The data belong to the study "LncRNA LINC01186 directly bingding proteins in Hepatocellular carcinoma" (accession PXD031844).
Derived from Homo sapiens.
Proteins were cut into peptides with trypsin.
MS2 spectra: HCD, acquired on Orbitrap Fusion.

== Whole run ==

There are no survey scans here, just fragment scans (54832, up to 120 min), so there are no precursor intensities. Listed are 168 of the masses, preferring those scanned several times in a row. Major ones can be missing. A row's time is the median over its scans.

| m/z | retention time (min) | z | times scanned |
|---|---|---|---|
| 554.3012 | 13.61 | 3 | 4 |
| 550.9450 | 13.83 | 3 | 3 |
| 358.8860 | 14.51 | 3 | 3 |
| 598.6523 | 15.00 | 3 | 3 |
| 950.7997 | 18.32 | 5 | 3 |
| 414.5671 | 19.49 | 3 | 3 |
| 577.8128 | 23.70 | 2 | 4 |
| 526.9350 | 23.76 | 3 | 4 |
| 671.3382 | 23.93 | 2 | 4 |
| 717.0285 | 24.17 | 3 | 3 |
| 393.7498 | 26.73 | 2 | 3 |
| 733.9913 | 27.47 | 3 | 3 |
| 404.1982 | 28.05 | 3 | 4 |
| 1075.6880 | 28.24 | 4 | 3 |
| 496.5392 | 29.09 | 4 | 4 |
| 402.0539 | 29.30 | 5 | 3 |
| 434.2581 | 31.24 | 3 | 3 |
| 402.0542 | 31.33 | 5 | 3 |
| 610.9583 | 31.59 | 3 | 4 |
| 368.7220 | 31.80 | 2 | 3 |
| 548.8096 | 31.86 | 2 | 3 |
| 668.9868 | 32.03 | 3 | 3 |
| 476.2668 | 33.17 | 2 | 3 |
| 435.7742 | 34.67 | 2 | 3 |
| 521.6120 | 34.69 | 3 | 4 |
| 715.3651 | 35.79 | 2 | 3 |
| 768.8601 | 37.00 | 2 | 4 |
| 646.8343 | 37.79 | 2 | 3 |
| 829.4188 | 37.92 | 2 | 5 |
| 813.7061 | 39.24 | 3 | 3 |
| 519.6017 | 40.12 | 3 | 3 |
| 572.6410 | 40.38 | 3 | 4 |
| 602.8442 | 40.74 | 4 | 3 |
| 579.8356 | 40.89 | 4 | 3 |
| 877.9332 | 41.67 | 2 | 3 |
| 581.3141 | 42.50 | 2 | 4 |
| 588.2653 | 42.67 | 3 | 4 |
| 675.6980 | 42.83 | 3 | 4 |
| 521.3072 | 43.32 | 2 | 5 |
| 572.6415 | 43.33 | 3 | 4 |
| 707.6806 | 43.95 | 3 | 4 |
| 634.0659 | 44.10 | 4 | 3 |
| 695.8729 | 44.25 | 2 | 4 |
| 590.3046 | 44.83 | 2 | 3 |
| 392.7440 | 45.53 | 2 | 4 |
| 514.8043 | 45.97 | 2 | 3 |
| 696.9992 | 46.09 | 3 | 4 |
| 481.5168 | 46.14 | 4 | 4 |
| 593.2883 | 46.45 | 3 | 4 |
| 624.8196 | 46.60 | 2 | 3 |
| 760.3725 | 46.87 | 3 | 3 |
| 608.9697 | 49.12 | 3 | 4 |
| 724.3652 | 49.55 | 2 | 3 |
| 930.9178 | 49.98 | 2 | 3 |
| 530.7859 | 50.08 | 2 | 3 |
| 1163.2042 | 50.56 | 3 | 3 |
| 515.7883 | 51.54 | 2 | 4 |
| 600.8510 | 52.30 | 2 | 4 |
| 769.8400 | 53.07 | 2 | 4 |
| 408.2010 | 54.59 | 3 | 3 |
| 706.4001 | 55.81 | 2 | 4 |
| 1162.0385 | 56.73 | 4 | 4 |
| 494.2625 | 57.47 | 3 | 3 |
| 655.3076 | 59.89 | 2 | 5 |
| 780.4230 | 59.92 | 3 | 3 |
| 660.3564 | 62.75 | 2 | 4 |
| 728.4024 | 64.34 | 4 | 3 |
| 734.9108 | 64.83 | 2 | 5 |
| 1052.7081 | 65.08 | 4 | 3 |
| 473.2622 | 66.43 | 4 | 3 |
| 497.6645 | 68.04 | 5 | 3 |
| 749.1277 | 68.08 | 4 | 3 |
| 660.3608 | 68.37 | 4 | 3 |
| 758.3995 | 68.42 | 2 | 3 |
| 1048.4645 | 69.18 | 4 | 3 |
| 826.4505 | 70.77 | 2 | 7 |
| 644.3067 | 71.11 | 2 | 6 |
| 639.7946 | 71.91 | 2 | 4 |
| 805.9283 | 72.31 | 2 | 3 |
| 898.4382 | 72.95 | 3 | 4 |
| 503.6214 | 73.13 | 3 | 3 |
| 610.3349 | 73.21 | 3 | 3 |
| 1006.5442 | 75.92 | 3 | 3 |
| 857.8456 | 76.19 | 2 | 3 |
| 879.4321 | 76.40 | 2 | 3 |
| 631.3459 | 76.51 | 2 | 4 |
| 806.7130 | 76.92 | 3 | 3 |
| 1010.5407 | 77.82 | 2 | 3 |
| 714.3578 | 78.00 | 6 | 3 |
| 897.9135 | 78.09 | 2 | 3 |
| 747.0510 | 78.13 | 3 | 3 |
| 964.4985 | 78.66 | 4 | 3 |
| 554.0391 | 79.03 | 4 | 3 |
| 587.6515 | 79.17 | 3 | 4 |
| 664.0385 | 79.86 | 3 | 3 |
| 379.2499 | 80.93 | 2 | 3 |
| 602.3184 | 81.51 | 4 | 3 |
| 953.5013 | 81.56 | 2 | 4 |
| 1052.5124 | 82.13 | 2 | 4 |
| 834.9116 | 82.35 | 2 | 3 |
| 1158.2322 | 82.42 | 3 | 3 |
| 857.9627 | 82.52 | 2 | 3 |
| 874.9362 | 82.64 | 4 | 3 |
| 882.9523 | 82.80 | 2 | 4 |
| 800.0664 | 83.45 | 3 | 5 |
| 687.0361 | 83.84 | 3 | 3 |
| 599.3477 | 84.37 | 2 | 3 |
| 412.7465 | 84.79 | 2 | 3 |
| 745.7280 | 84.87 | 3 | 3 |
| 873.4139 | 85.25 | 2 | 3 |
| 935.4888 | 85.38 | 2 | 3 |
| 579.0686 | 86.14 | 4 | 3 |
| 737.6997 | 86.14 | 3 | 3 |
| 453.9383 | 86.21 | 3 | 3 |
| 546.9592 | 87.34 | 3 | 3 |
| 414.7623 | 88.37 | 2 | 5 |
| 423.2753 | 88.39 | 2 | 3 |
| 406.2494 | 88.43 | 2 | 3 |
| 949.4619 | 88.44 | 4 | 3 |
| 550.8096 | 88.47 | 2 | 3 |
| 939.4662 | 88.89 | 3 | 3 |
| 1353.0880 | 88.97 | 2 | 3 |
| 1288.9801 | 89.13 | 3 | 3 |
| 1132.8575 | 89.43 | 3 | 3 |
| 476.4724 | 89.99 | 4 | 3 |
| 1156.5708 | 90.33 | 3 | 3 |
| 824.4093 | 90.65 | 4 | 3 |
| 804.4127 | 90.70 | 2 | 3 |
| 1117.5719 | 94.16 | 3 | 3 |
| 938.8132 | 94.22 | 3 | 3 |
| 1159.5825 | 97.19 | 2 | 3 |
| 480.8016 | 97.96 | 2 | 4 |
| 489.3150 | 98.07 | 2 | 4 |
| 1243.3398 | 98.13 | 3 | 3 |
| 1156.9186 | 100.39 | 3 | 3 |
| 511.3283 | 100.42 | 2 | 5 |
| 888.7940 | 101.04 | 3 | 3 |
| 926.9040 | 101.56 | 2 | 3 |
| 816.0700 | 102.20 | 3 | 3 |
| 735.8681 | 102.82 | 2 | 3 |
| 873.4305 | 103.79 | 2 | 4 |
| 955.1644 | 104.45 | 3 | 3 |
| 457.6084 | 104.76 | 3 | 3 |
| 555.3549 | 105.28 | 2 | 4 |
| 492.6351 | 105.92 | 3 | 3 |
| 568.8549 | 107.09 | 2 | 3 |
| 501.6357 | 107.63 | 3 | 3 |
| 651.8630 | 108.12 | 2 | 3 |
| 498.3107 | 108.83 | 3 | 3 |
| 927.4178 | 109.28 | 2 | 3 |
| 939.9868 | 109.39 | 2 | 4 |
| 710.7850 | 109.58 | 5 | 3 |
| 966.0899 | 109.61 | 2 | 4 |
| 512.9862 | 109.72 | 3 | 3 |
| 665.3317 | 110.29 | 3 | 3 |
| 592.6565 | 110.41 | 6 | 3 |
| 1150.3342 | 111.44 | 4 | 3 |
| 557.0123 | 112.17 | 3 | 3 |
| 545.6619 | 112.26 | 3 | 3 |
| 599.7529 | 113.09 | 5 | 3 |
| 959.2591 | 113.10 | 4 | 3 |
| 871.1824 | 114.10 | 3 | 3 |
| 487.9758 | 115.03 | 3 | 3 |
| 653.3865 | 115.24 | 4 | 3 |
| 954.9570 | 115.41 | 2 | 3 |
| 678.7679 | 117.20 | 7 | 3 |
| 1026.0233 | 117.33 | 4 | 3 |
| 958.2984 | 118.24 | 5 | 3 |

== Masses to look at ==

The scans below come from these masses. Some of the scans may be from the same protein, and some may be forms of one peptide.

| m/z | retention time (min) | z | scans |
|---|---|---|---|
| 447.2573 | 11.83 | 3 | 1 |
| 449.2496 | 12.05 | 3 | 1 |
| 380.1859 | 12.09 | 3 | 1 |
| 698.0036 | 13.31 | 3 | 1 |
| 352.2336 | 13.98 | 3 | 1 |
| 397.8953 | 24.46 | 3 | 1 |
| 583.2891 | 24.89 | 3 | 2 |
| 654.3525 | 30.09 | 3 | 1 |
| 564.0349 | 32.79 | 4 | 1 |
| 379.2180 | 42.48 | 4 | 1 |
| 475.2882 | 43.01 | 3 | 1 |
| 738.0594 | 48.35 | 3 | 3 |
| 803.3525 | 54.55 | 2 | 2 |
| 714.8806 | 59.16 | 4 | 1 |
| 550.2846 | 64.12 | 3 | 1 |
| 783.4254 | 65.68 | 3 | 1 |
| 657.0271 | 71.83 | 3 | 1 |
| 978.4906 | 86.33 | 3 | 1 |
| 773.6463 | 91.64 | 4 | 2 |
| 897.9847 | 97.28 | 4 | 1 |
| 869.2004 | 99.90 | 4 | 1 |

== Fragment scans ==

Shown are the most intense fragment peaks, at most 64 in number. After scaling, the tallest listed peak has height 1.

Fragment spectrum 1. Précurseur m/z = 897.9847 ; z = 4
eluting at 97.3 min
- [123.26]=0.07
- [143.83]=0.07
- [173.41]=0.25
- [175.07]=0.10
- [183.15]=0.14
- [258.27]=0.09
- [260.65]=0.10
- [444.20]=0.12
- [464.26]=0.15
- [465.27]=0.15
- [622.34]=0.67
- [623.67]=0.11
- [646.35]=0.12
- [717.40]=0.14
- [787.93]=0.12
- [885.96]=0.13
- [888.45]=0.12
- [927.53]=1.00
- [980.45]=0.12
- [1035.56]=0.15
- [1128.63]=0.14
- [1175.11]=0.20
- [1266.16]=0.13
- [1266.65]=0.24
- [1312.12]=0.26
Ions assigned: 717.40 = y6; 927.53 = y8 +PI; 464.26 = y8(2+); 175.07 = b2 +SS; 646.35 = b7; 1175.11 = b24(2+); 444.20 = b5-18; 1266.16 = b26-18(2+); 1266.65 = b26-17(2+)
Candidates:
- SSSSLLASPGHISVKEPTPSIASDISLPIATQELR (60%)

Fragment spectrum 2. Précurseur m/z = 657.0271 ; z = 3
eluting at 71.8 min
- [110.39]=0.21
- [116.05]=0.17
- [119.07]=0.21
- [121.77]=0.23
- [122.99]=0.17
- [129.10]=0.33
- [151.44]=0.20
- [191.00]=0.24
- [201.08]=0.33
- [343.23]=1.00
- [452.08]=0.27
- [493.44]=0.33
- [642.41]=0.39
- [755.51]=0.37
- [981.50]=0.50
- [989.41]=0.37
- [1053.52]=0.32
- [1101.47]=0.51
Ions assigned: 343.23 = y3 +PVK; 642.41 = y6 +TVV; 755.51 = y7 +I; 1101.47 = b10; 129.10 = y1-18
Candidates:
- RAEQEGDDSLLITVVPVK (60%)

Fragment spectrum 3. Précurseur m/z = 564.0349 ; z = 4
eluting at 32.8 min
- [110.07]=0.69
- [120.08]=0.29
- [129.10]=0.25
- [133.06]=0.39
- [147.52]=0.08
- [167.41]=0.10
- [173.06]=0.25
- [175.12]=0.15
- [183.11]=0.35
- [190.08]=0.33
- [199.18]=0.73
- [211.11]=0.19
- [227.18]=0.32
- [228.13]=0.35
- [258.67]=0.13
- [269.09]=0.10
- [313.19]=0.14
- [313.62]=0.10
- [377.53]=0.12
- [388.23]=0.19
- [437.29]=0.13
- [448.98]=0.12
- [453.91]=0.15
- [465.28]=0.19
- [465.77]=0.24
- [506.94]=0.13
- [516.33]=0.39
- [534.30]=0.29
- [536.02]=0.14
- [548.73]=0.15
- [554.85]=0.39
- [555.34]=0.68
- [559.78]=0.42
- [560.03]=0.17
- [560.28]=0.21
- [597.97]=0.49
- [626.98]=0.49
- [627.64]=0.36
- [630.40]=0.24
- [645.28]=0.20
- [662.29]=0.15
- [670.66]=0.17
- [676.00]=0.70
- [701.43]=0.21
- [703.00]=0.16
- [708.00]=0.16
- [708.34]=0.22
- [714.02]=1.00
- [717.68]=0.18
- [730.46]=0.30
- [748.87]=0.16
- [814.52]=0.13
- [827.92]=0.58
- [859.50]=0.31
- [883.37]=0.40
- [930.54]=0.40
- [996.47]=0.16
Ions assigned: 175.12 = y1 +R; 388.23 = y3 +NV; 516.33 = y4 +K; 258.67 = y4(2+); 730.46 = y6 +TI; 859.50 = y7 +E; 930.54 = y8 +A; 465.77 = y8(2+); 534.30 = y9(2+) +H; 453.91 = y11(3+) +EY; 827.92 = y14(2+) +GTH; 597.97 = y15(3+) +H; 626.98 = y16(3+) +S; 676.00 = y17(3+) +F; 714.02 = y18(3+) +N; 228.13 = b2 +LN; 211.11 = b2-17; 559.78 = p-17(4+); 110.07 = immonium H; 120.08 = immonium F; 560.03 = p-17(4+) iso1
Candidates:
- LNFSHGTHEYHAETIKNVR (99%)

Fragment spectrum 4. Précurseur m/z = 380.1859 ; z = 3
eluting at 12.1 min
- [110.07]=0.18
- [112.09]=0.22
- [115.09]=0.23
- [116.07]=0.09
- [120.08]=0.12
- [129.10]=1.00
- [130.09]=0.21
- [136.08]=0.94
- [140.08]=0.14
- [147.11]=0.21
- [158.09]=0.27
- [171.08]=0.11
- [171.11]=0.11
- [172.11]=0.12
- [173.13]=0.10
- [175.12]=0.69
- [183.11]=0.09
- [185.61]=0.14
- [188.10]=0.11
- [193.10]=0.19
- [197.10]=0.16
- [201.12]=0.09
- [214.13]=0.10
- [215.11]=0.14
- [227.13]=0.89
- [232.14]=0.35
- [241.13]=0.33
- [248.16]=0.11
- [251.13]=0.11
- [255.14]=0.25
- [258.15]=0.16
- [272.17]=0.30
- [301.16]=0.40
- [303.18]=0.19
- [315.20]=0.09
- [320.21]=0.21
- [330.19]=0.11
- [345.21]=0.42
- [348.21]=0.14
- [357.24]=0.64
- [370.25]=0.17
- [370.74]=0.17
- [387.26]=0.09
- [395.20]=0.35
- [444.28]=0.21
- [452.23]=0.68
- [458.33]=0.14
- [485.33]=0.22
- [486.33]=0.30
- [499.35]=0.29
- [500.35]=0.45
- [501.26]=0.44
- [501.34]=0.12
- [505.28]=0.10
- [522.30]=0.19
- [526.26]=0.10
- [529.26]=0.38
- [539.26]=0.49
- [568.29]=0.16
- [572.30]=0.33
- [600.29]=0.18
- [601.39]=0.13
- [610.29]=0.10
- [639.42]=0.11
Ions assigned: 175.12 = y1 +R; 232.14 = y2 +G; 395.20 = y3 +Y; 452.23 = y4 +G; 539.26 = y5 +S; 610.29 = y6 +A; 526.26 = y10(2+); 301.16 = b3 +SGR; 529.26 = b5 +PM; 600.29 = b6 +A; 158.09 = y1-17; 214.13 = y2-18; 215.11 = y2-17; 501.26 = a5; 572.30 = a6; 112.09 = immonium R-17; 136.08 = immonium Y
Candidates:
- SGRPMASGYGR (99%)

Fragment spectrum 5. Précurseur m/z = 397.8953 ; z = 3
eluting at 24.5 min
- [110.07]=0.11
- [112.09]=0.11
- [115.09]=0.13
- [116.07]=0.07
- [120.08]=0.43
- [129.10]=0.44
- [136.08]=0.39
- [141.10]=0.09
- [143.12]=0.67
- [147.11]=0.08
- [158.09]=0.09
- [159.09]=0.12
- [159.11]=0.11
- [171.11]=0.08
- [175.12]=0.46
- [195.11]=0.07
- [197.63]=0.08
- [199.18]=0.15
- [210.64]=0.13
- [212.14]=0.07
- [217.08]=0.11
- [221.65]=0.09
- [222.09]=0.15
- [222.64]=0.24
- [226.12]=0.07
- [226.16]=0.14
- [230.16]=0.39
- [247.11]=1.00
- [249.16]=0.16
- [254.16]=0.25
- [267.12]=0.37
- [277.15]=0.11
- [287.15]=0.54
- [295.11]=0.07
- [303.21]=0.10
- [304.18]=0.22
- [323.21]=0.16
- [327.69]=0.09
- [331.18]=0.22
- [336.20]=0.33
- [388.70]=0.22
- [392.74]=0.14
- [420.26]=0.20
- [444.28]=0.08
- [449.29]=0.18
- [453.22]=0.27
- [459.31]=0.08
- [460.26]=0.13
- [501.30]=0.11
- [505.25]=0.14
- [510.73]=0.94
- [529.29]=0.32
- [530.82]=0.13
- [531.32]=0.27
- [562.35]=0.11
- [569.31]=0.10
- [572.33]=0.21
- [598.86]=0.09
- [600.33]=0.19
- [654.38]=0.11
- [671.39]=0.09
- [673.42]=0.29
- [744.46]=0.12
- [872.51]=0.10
Ions assigned: 175.12 = y1 +R; 459.31 = y3 +KR; 230.16 = y3(2+); 671.39 = y5 +PD; 336.20 = y5(2+); 392.74 = y6(2+) +L; 449.29 = y7(2+) +L; 530.82 = y8(2+) +Y; 295.11 = b2 +MY; 158.09 = y1-17; 221.65 = y3-17(2+); 327.69 = y5-17(2+); 600.33 = b5-18; 267.12 = a2; 112.09 = immonium R-17; 136.08 = immonium Y
Candidates:
- MYLLPDKRR (99%)

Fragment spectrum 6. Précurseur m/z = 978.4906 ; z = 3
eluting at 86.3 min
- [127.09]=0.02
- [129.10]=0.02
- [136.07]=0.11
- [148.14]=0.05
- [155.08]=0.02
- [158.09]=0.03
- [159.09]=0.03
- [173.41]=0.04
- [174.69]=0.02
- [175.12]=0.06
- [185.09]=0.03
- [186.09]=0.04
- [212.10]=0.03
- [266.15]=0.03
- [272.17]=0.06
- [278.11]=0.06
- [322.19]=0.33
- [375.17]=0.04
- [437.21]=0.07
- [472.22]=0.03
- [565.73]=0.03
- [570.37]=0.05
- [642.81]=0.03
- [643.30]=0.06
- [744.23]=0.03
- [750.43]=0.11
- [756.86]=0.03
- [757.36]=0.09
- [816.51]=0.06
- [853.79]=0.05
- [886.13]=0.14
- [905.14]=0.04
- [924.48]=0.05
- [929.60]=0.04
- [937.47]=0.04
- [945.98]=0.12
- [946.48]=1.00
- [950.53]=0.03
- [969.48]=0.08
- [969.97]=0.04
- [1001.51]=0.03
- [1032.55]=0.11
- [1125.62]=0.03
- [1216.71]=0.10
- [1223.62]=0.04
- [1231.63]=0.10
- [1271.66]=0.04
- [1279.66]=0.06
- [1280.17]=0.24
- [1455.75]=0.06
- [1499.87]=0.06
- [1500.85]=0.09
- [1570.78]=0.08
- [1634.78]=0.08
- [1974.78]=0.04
Ions assigned: 175.12 = y1 +R; 272.17 = y2 +P; 570.37 = y5 +GKI; 816.51 = y7 +FV; 929.60 = y8 +I; 1216.71 = y11 +GTE; 1499.87 = y14 +PSV; 750.43 = y14(2+); 1032.55 = y19(2+); 1231.63 = y23(2+); 1280.17 = y24(2+) +P; 886.13 = y25(3+) +P; 278.11 = b3 +YGG; 375.17 = b4 +P; 472.22 = b5 +P; 158.09 = y1-17; 1271.66 = y24-17(2+); 212.10 = int(GGP); 136.07 = immonium Y
Candidates:
- YGGPPPDSVYSGQQ[Deamidated]PSVGTEIFVGKIPR (40%)
- YGGPPPDSVYSGQ[Deamidated]QPSVGTEIFVGKIPR (40%)

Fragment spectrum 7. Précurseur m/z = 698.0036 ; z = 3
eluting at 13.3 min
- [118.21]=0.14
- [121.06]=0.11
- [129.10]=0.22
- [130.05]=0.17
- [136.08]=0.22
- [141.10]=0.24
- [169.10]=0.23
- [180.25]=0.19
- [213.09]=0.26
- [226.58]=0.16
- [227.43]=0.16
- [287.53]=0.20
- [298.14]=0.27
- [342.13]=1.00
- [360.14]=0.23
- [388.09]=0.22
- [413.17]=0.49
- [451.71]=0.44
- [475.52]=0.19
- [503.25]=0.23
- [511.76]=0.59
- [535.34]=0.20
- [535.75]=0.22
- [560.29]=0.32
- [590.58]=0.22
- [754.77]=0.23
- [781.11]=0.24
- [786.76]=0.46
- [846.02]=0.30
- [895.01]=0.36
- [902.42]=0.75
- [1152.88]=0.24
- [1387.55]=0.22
Ions assigned: 902.42 = y8; 451.71 = y8(2+); 535.75 = y10(2+) +PA; 511.76 = b9(2+); 560.29 = b10(2+) +P; 503.25 = b9-17(2+); 136.08 = immonium Y
Candidates:
- ASALRHEEQPAPGYDTHGR (60%)

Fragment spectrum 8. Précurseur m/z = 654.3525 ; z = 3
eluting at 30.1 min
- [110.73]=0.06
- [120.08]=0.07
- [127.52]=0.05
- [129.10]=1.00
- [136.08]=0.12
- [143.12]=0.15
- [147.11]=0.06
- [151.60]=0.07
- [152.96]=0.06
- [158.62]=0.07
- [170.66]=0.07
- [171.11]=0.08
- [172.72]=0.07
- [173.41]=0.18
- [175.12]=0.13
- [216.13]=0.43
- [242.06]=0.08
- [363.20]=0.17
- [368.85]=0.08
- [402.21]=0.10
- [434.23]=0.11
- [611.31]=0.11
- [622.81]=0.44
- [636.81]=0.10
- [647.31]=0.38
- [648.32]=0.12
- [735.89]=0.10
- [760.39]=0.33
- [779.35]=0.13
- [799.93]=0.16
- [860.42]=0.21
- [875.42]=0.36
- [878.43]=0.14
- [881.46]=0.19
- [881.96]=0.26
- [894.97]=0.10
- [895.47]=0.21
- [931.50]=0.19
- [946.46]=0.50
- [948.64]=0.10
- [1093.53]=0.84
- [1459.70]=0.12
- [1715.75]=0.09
Ions assigned: 175.12 = y1 +R; 735.89 = y14(2+); 799.93 = y15(2+) +Q; 363.20 = b3 +AKY; 881.46 = b8; 648.32 = b12(2+); 136.08 = immonium Y
Candidates:
- AKYQYGGLNSGRPVTPPR (75%)
Another precursor seems to contribute: SKFADLSEAANR/2 at m/z 654.83, with 216.13 = b2; 647.31 = y6; 760.39 = y7; 875.42 = y8; 878.43 = b8; 946.46 = y9; 1093.53 = y10

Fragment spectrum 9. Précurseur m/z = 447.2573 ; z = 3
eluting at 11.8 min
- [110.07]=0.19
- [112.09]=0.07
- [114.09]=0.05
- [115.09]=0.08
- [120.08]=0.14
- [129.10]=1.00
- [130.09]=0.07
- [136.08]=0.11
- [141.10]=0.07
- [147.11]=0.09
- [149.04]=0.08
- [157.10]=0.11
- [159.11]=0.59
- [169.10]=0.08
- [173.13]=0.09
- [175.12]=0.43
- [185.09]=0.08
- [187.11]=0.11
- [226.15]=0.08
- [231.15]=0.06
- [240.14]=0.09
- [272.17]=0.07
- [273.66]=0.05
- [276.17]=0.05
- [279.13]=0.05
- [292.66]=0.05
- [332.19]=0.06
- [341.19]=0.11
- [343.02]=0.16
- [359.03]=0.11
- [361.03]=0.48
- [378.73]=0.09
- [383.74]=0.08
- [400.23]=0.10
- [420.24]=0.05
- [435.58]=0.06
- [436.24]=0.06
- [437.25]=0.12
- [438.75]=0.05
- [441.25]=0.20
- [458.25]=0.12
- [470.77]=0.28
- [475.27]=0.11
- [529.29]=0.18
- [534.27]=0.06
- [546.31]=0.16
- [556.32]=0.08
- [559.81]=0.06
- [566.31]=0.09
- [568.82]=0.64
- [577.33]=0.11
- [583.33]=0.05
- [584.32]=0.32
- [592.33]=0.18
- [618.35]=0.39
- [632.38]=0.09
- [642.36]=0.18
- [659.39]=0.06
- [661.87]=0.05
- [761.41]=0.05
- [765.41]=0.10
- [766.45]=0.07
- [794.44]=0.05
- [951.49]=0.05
Ions assigned: 175.12 = y1 +R; 475.27 = y4 +SGR; 546.31 = y5 +A; 273.66 = y5(2+); 659.39 = y6 +L; 378.73 = y7(2+) +P; 470.77 = y9(2+) +PS; 577.33 = y11(2+) +GR; 187.11 = b2 +SV; 400.23 = b4 +GR; 584.32 = b6 +PS; 292.66 = b6(2+); 341.19 = b7(2+) +P; 794.44 = b8 +L; 583.33 = b12(2+); 458.25 = y4-17; 529.29 = y5-17; 642.36 = y6-17; 568.82 = y11-17(2+); 618.35 = y12-17(2+); 169.10 = b2-18; 240.14 = b5-18(2+); 566.31 = b6-18; 332.19 = b7-18(2+); 159.11 = a2; 556.32 = a6; 441.25 = p-18(3+); 129.10 = int(VG-28); 157.10 = int(VG); 185.09 = int(PS); 112.09 = immonium R-17
Candidates:
- SVGRPSPLASGRR (99%)

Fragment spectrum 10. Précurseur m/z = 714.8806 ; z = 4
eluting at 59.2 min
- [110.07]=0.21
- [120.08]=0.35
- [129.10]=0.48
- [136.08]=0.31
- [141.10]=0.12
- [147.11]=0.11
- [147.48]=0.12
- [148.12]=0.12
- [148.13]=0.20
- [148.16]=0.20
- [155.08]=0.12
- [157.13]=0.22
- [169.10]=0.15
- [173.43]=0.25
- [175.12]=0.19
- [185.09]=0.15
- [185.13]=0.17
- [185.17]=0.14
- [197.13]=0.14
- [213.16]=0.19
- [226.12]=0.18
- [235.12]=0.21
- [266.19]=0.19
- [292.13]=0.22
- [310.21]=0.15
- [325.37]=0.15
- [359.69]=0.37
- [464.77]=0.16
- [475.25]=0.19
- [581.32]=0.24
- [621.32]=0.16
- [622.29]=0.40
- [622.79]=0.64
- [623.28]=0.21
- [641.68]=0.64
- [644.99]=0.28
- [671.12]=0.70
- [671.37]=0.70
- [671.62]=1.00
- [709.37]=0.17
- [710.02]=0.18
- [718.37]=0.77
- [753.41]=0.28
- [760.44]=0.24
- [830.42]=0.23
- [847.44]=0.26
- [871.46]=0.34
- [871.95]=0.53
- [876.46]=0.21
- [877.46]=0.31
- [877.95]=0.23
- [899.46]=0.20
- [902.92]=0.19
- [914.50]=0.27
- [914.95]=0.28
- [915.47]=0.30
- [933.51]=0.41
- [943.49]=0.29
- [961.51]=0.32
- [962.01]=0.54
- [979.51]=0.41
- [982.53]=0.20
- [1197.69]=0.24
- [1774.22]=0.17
Ions assigned: 175.12 = y1 +R; 621.32 = y5; 718.37 = y6 +P; 359.69 = y6(2+); 1197.69 = y11; 877.95 = y16(2+); 962.01 = y18(2+) +PA; 641.68 = y18(3+); 671.37 = y26(4+); 581.32 = b6; 830.42 = b17(2+); 226.12 = int(GPA); 292.13 = int(GFS); 310.21 = int(PVL); 110.07 = immonium H; 120.08 = immonium F; 671.62 = y26(4+) iso1
Candidates:
- SSPPVLQGPAPAGFSQ[Deamidated]HPGLLVPHTHAR (30%)
- SSPPVLQ[Deamidated]GPAPAGFSQHPGLLVPHTHAR (30%)
- SSPPVLQGPAPAGFSQHPGLLVPHTHAR picked at isotope +1 (20%)

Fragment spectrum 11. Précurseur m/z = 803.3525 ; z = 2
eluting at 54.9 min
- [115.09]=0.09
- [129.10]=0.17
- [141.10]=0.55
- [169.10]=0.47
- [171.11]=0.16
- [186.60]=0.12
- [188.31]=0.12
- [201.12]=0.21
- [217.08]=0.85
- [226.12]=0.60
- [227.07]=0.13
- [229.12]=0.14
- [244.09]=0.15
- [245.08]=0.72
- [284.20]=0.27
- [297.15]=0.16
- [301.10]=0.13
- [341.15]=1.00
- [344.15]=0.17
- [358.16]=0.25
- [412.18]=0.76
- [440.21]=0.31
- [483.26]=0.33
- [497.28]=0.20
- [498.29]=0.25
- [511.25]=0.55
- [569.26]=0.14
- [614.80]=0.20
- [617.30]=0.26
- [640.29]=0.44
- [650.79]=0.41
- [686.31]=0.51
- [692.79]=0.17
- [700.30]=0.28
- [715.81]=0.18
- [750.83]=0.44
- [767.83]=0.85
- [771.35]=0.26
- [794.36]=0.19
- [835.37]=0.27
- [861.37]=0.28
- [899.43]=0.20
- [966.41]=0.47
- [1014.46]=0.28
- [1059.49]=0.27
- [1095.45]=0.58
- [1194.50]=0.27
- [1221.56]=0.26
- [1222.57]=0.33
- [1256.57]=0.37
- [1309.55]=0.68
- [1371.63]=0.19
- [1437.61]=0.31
Ions assigned: 835.37 = y7; 966.41 = y8 +M; 1095.45 = y9 +E; 1194.50 = y10 +V; 1309.55 = y11 +D; 1437.61 = y12 +Q; 767.83 = y13(2+) +P; 169.10 = b2 +AP; 297.15 = b3 +Q; 412.18 = b4 +D; 511.25 = b5 +V; 640.29 = b6 +E; 899.43 = b8 +MK; 1014.46 = b9 +D; 1256.57 = b11 +LE; 1371.63 = b12 +D; 686.31 = b12(2+); 750.83 = b13(2+) +E; 217.08 = y2-18; 141.10 = a2; 483.26 = a5; 794.36 = p-18(2+); 201.12 = int(VE-28); 226.12 = int(PQ); 227.07 = int(ED-18); 229.12 = int(VE); 244.09 = int(QD); 245.08 = int(ED); 341.15 = int(PQD); 344.15 = int(DVE); 358.16 = int(DLE); 440.21 = int(PQDV); 569.26 = int(PQDVE); 700.30 = int(PQDVEM)
Candidates:
- APQDVEMKDLEDES (99%)

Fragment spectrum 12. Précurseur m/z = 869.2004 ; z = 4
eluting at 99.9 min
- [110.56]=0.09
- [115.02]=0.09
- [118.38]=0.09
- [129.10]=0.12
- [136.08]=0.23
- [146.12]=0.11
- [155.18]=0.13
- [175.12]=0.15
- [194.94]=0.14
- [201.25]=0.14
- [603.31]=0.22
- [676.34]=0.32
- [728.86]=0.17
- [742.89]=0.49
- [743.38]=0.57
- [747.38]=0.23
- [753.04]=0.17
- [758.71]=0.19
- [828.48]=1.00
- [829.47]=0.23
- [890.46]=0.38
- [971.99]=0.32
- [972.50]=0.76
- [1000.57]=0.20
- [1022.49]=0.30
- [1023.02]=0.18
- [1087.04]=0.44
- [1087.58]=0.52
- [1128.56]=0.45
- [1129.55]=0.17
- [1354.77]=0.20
Ions assigned: 175.12 = y1 +R; 828.48 = y7; 1000.57 = y9 +TA; 1087.58 = y10 +S; 742.89 = b14(2+); 890.46 = b17(2+) +PPT; 971.99 = b18(2+) +Y; 1087.04 = b20(2+) +TE; 758.71 = b21(3+) +T; 1128.56 = b21-18(2+); 136.08 = immonium Y
Candidates:
- SPASERRPLGNFTAPPTYTETLSTAPLASWVR (90%)

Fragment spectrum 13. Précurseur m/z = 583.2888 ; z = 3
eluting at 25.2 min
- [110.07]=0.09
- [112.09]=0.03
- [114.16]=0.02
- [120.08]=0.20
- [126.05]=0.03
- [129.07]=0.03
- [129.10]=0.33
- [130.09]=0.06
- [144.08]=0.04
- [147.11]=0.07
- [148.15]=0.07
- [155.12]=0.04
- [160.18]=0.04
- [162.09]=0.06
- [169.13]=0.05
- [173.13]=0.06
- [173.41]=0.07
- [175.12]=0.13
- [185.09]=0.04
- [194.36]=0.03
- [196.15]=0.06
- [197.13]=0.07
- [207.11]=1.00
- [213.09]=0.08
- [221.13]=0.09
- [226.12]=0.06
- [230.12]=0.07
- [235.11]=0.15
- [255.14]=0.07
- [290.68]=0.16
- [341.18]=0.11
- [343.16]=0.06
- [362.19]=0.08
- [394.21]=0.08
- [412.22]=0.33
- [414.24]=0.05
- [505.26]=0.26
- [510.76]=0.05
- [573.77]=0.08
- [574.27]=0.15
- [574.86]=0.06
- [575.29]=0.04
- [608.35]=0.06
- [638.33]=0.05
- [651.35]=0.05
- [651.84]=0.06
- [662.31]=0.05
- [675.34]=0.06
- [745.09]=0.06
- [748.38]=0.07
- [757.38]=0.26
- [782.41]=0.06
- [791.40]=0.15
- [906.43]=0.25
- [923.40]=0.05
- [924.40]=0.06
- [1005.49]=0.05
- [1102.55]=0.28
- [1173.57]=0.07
Ions assigned: 147.11 = y1 +K; 791.40 = y7; 906.43 = y8 +N[Deamidated]; 1005.49 = y9 +V; 1102.55 = y10 +P; 1173.57 = y11 +A; 651.35 = y12(2+) +K; 757.38 = y14(2+) +PD; 505.26 = y14(3+); 235.11 = b2 +SF; 575.29 = b5 +PDK; 129.10 = y1-18; 130.09 = y1-17; 748.38 = y14-18(2+); 207.11 = a2; 169.13 = int(PV-28); 185.09 = int(PD-28); 197.13 = int(PV); 213.09 = int(PD); 230.12 = int(QT); 341.18 = int(PDK); 412.22 = int(PDKA); 608.35 = int(PDKAPV); 120.08 = immonium F
Candidates:
- SFPDKAPVN[Deamidated]GTEQTQK (98%)

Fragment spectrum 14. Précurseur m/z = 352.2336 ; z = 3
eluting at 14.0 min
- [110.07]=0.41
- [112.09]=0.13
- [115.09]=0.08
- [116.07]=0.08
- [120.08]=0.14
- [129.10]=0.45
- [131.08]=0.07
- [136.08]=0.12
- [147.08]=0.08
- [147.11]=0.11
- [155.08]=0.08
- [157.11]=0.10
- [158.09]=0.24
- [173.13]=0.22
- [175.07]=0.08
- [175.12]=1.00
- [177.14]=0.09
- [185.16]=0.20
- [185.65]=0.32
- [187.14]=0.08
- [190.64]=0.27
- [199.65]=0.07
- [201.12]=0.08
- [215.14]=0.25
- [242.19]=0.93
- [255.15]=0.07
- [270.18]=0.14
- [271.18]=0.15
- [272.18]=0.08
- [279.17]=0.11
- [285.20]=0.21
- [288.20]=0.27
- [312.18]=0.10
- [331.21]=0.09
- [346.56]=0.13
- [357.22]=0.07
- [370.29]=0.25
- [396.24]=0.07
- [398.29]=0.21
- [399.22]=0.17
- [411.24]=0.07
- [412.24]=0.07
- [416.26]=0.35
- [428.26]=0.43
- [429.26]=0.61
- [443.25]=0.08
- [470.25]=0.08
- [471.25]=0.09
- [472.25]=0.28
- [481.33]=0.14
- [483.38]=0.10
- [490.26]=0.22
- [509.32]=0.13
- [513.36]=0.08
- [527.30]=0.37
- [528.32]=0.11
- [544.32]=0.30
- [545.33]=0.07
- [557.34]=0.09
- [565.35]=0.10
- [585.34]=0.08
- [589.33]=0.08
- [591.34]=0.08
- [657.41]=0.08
Ions assigned: 175.12 = y1 +R; 288.20 = y2 +I; 416.26 = y3 +Q; 544.32 = y4 +Q; 657.41 = y5 +L; 285.20 = b2 +RK; 398.29 = b3 +L; 199.65 = b3(2+); 157.11 = y1-18; 158.09 = y1-17; 271.18 = y2-17; 527.30 = y4-17; 190.64 = b3-18(2+); 370.29 = a3; 346.56 = p-17(3+); 112.09 = immonium R-17
Candidates:
- RKLLQQIR (99%)
Another precursor seems to contribute: SIRDLASHR/3 at m/z 352.20, with 201.12 = b2; 312.18 = y2; 357.22 = b3; 470.25 = y4; 472.25 = b4; 585.34 = b5

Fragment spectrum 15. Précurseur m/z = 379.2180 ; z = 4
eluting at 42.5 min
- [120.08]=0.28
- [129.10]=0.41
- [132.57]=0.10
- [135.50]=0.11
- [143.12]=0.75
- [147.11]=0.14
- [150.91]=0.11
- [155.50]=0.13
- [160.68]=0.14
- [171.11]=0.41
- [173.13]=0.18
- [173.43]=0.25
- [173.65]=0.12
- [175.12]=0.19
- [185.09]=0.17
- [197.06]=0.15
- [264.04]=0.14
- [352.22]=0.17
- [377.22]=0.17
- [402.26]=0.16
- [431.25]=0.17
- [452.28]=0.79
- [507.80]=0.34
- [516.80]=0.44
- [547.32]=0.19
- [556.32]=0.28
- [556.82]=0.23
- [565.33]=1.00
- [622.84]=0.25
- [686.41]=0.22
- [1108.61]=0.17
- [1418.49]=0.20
Ions assigned: 175.12 = y1 +R; 352.22 = y5(2+); 452.28 = y7(2+) +TV; 516.80 = y8(2+) +E; 565.33 = y9(2+) +P; 377.22 = y9(3+); 622.84 = y10(2+) +D; 171.11 = b2 +VA; 686.41 = y5-17; 507.80 = y8-18(2+); 556.32 = y9-18(2+); 556.82 = y9-17(2+); 143.12 = a2; 120.08 = immonium F
Candidates:
- VAVDPETVFKRPR (99%)

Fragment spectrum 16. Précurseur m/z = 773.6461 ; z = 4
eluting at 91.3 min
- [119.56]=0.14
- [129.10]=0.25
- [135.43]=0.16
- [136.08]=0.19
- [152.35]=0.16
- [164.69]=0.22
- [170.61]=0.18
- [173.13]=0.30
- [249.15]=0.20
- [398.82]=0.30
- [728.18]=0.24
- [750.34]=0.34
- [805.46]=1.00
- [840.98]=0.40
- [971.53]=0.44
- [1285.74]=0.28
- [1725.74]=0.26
Ions assigned: 1285.74 = y11; 805.46 = y14(2+) +PNI; 840.98 = y15(2+) +A; 971.53 = y18(2+) +GGF; 750.34 = b7; 129.10 = y1-18; 136.08 = immonium Y
Candidates:
- YGKDATNVGDEGGFAPNILENKEGLELLK (60%)

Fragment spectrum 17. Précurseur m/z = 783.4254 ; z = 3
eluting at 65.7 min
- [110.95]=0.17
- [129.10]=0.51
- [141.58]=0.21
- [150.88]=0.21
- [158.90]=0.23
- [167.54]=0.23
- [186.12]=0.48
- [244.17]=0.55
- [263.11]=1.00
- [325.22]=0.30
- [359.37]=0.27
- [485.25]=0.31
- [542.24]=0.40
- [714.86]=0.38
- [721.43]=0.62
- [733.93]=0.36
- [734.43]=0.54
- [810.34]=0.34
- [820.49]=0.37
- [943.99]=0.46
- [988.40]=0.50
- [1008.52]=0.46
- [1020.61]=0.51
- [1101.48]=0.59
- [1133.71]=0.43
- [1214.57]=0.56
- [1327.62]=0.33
Ions assigned: 721.43 = y6; 820.49 = y7 +V; 1020.61 = y9 +TV; 1133.71 = y10 +I; 485.25 = b4; 988.40 = b9; 1101.48 = b10 +L; 1214.57 = b11 +L; 714.86 = b13(2+) +IT; 129.10 = y1-18; 542.24 = b10-18(2+)
Candidates:
- RAEQEGDDSLLITVVPVKSYK picked at isotope +1 (90%)

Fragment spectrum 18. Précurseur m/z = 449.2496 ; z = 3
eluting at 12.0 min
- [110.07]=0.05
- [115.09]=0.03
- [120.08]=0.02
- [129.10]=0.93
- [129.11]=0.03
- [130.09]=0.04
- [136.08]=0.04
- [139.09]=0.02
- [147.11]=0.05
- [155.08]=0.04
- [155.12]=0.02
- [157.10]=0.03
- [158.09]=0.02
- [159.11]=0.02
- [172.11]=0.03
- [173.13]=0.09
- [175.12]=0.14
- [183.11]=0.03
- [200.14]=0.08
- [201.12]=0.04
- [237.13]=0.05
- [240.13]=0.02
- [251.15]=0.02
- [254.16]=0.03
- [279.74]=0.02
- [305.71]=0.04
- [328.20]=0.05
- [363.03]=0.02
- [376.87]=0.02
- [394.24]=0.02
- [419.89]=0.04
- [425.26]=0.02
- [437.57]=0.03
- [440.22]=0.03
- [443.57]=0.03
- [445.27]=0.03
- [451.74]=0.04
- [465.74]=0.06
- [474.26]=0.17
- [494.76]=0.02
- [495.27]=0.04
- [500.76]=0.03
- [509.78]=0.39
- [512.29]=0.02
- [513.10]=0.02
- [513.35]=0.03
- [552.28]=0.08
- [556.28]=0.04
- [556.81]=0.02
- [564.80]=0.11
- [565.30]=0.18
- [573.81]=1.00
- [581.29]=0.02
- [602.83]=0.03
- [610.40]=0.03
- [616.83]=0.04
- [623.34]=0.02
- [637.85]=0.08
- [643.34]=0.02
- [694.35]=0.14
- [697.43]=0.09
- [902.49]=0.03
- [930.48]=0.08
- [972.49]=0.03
Ions assigned: 175.12 = y1 +R; 694.35 = y6; 474.26 = y8(2+) +PR; 509.78 = y9(2+) +A; 573.81 = y10(2+) +Q; 637.85 = y11(2+) +K; 200.14 = b2 +AK; 328.20 = b3 +Q; 158.09 = y1-17; 930.48 = y8-17; 465.74 = y8-17(2+); 500.76 = y9-18(2+); 564.80 = y10-18(2+); 565.30 = y10-17(2+); 183.11 = b2-17; 240.13 = b5-17(2+); 443.57 = p-17(3+); 254.16 = int(PR); 120.08 = immonium F; 129.11 = immonium R
Candidates:
- AKQAPRPSFSTR (99%)

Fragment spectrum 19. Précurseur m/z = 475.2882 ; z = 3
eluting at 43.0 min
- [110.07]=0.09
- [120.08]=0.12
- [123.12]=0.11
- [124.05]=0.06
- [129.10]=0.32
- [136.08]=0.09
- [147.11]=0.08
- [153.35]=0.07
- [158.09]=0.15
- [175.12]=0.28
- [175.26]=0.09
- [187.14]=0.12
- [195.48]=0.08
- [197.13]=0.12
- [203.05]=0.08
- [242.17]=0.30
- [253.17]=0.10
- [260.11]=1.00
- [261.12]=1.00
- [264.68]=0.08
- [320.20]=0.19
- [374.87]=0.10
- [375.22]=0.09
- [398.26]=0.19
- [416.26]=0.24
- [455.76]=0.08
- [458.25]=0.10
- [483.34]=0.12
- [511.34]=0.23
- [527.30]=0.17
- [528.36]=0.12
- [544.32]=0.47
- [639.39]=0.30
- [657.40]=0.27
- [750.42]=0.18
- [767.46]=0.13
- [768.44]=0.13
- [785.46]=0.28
Ions assigned: 175.12 = y1 +R; 416.26 = y3 +QL; 544.32 = y4 +Q; 657.40 = y5 +L; 785.46 = y6 +Q; 398.26 = b3 +LRQ; 511.34 = b4 +L; 639.39 = b5 +Q; 320.20 = b5(2+); 767.46 = b6 +Q; 158.09 = y1-17; 527.30 = y4-17; 768.44 = y6-17; 253.17 = b2-17; 750.42 = b6-17; 375.22 = b6-18(2+); 483.34 = a4
Candidates:
- LRQLQQLQQLR (99%)

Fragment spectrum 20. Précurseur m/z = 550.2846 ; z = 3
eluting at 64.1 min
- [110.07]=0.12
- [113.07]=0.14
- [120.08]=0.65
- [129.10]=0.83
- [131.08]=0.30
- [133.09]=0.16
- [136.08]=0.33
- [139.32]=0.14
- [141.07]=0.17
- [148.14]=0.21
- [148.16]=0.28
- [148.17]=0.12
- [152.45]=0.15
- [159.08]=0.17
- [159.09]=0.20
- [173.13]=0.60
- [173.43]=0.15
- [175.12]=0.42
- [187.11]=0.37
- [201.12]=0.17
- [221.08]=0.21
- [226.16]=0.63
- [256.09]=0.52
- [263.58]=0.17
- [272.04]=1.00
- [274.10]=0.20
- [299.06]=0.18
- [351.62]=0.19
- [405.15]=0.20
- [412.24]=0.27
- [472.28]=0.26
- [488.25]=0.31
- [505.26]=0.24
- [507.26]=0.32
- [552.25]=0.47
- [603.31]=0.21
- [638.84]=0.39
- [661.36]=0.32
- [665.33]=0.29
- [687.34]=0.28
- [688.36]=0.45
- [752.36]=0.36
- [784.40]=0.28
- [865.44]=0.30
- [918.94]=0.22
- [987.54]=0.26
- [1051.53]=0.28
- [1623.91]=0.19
Ions assigned: 175.12 = y1 +R; 552.25 = y4 +M[Oxidation]TE; 665.33 = y5 +I; 752.36 = y6 +S; 865.44 = y7 +I; 1051.53 = y8 +W; 638.84 = y10(2+) +PK; 688.36 = y11(2+) +V; 159.08 = b2 +GT; 274.10 = b3 +D; 784.40 = b7; 488.25 = y4-64; 141.07 = b2-18; 256.09 = b3-18; 131.08 = a2; 412.24 = int(PKW); 159.09 = immonium W
Candidates:
- GTDVPKWISIM[Oxidation]TER (99%)

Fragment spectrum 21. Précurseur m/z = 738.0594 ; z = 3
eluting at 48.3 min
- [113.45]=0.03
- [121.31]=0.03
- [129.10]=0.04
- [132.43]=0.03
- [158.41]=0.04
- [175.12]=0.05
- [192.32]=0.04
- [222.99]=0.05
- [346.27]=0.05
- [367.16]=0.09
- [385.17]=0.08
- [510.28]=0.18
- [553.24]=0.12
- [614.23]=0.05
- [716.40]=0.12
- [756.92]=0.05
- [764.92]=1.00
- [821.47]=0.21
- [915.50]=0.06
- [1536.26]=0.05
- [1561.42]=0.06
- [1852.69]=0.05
Ions assigned: 175.12 = y1 +R; 716.40 = y13(2+); 764.92 = y14(2+) +P; 821.47 = y15(2+) +L; 385.17 = b4; 367.16 = b4-18; 553.24 = b5-18
Candidates:
- [Acetyl]-SGPTWLPPKQPEPARAPQGR (90%)

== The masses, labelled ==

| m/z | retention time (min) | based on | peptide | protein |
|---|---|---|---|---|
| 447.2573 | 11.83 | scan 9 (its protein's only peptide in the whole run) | SVGRPSPLASGRR | USP6NL (rests on one peptide) |
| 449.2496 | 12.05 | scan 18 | AKQAPRPSFSTR | SYNPO |
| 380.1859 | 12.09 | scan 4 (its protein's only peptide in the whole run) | SGRPMASGYGR | AKAP8L (rests on one peptide) |
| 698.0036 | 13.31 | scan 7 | ASALRHEEQPAPGYDTHGR (uncertain) | TJP1, if the peptide is right |
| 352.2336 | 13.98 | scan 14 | RKLLQQIR | C11orf98 |
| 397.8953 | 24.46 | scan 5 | MYLLPDKRR | ESYT2 |
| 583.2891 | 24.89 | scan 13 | SFPDKAPVN[Deamidated]GTEQTQK | TJP1 |
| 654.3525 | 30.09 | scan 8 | AKYQYGGLNSGRPVTPPR (uncertain) | PPP1CB, if the peptide is right |
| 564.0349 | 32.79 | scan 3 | LNFSHGTHEYHAETIKNVR | PKM |
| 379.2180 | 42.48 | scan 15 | VAVDPETVFKRPR | CT45A2 (or a close relative) |
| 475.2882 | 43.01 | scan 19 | LRQLQQLQQLR | SART1 |
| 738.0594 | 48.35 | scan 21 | [Acetyl]-SGPTWLPPKQPEPARAPQGR | TRIP6 |
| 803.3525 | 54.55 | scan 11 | APQDVEMKDLEDES | C11orf98 |
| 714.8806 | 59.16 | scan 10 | SSPPVLQGPAPAGFSQ[Deamidated]HPGLLVPHTHAR (only a guess) | SEC16A, if the peptide is right |
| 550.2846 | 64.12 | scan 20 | GTDVPKWISIM[Oxidation]TER | ANXA2 (or a close relative) |
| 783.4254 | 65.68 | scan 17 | RAEQEGDDSLLITVVPVKSYK picked at isotope +1 | NEXN |
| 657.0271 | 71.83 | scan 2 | RAEQEGDDSLLITVVPVK (uncertain) | NEXN, if the peptide is right |
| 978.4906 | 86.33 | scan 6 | YGGPPPDSVYSGQQ[Deamidated]PSVGTEIFVGKIPR (only a guess) | SYNCRIP, if the peptide is right |
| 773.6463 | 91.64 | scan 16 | YGKDATNVGDEGGFAPNILENKEGLELLK (uncertain) | ENO1, if the peptide is right |
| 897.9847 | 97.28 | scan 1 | SSSSLLASPGHISVKEPTPSIASDISLPIATQELR (uncertain) | ESYT2, if the peptide is right |
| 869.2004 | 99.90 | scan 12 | SPASERRPLGNFTAPPTYTETLSTAPLASWVR | SYNPO |

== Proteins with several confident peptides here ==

- Scans 11 and 14: 2 peptides of Uncharacterized protein C11orf98 (C11orf98, E9PRG8). These scans cover residues 70-77 and 110-123 of its 123 residues.
- Scans 12 and 18: 2 peptides of Synaptopodin (SYNPO, Q8N3V7). These scans cover residues 548-579 and 902-913 of its 929 residues.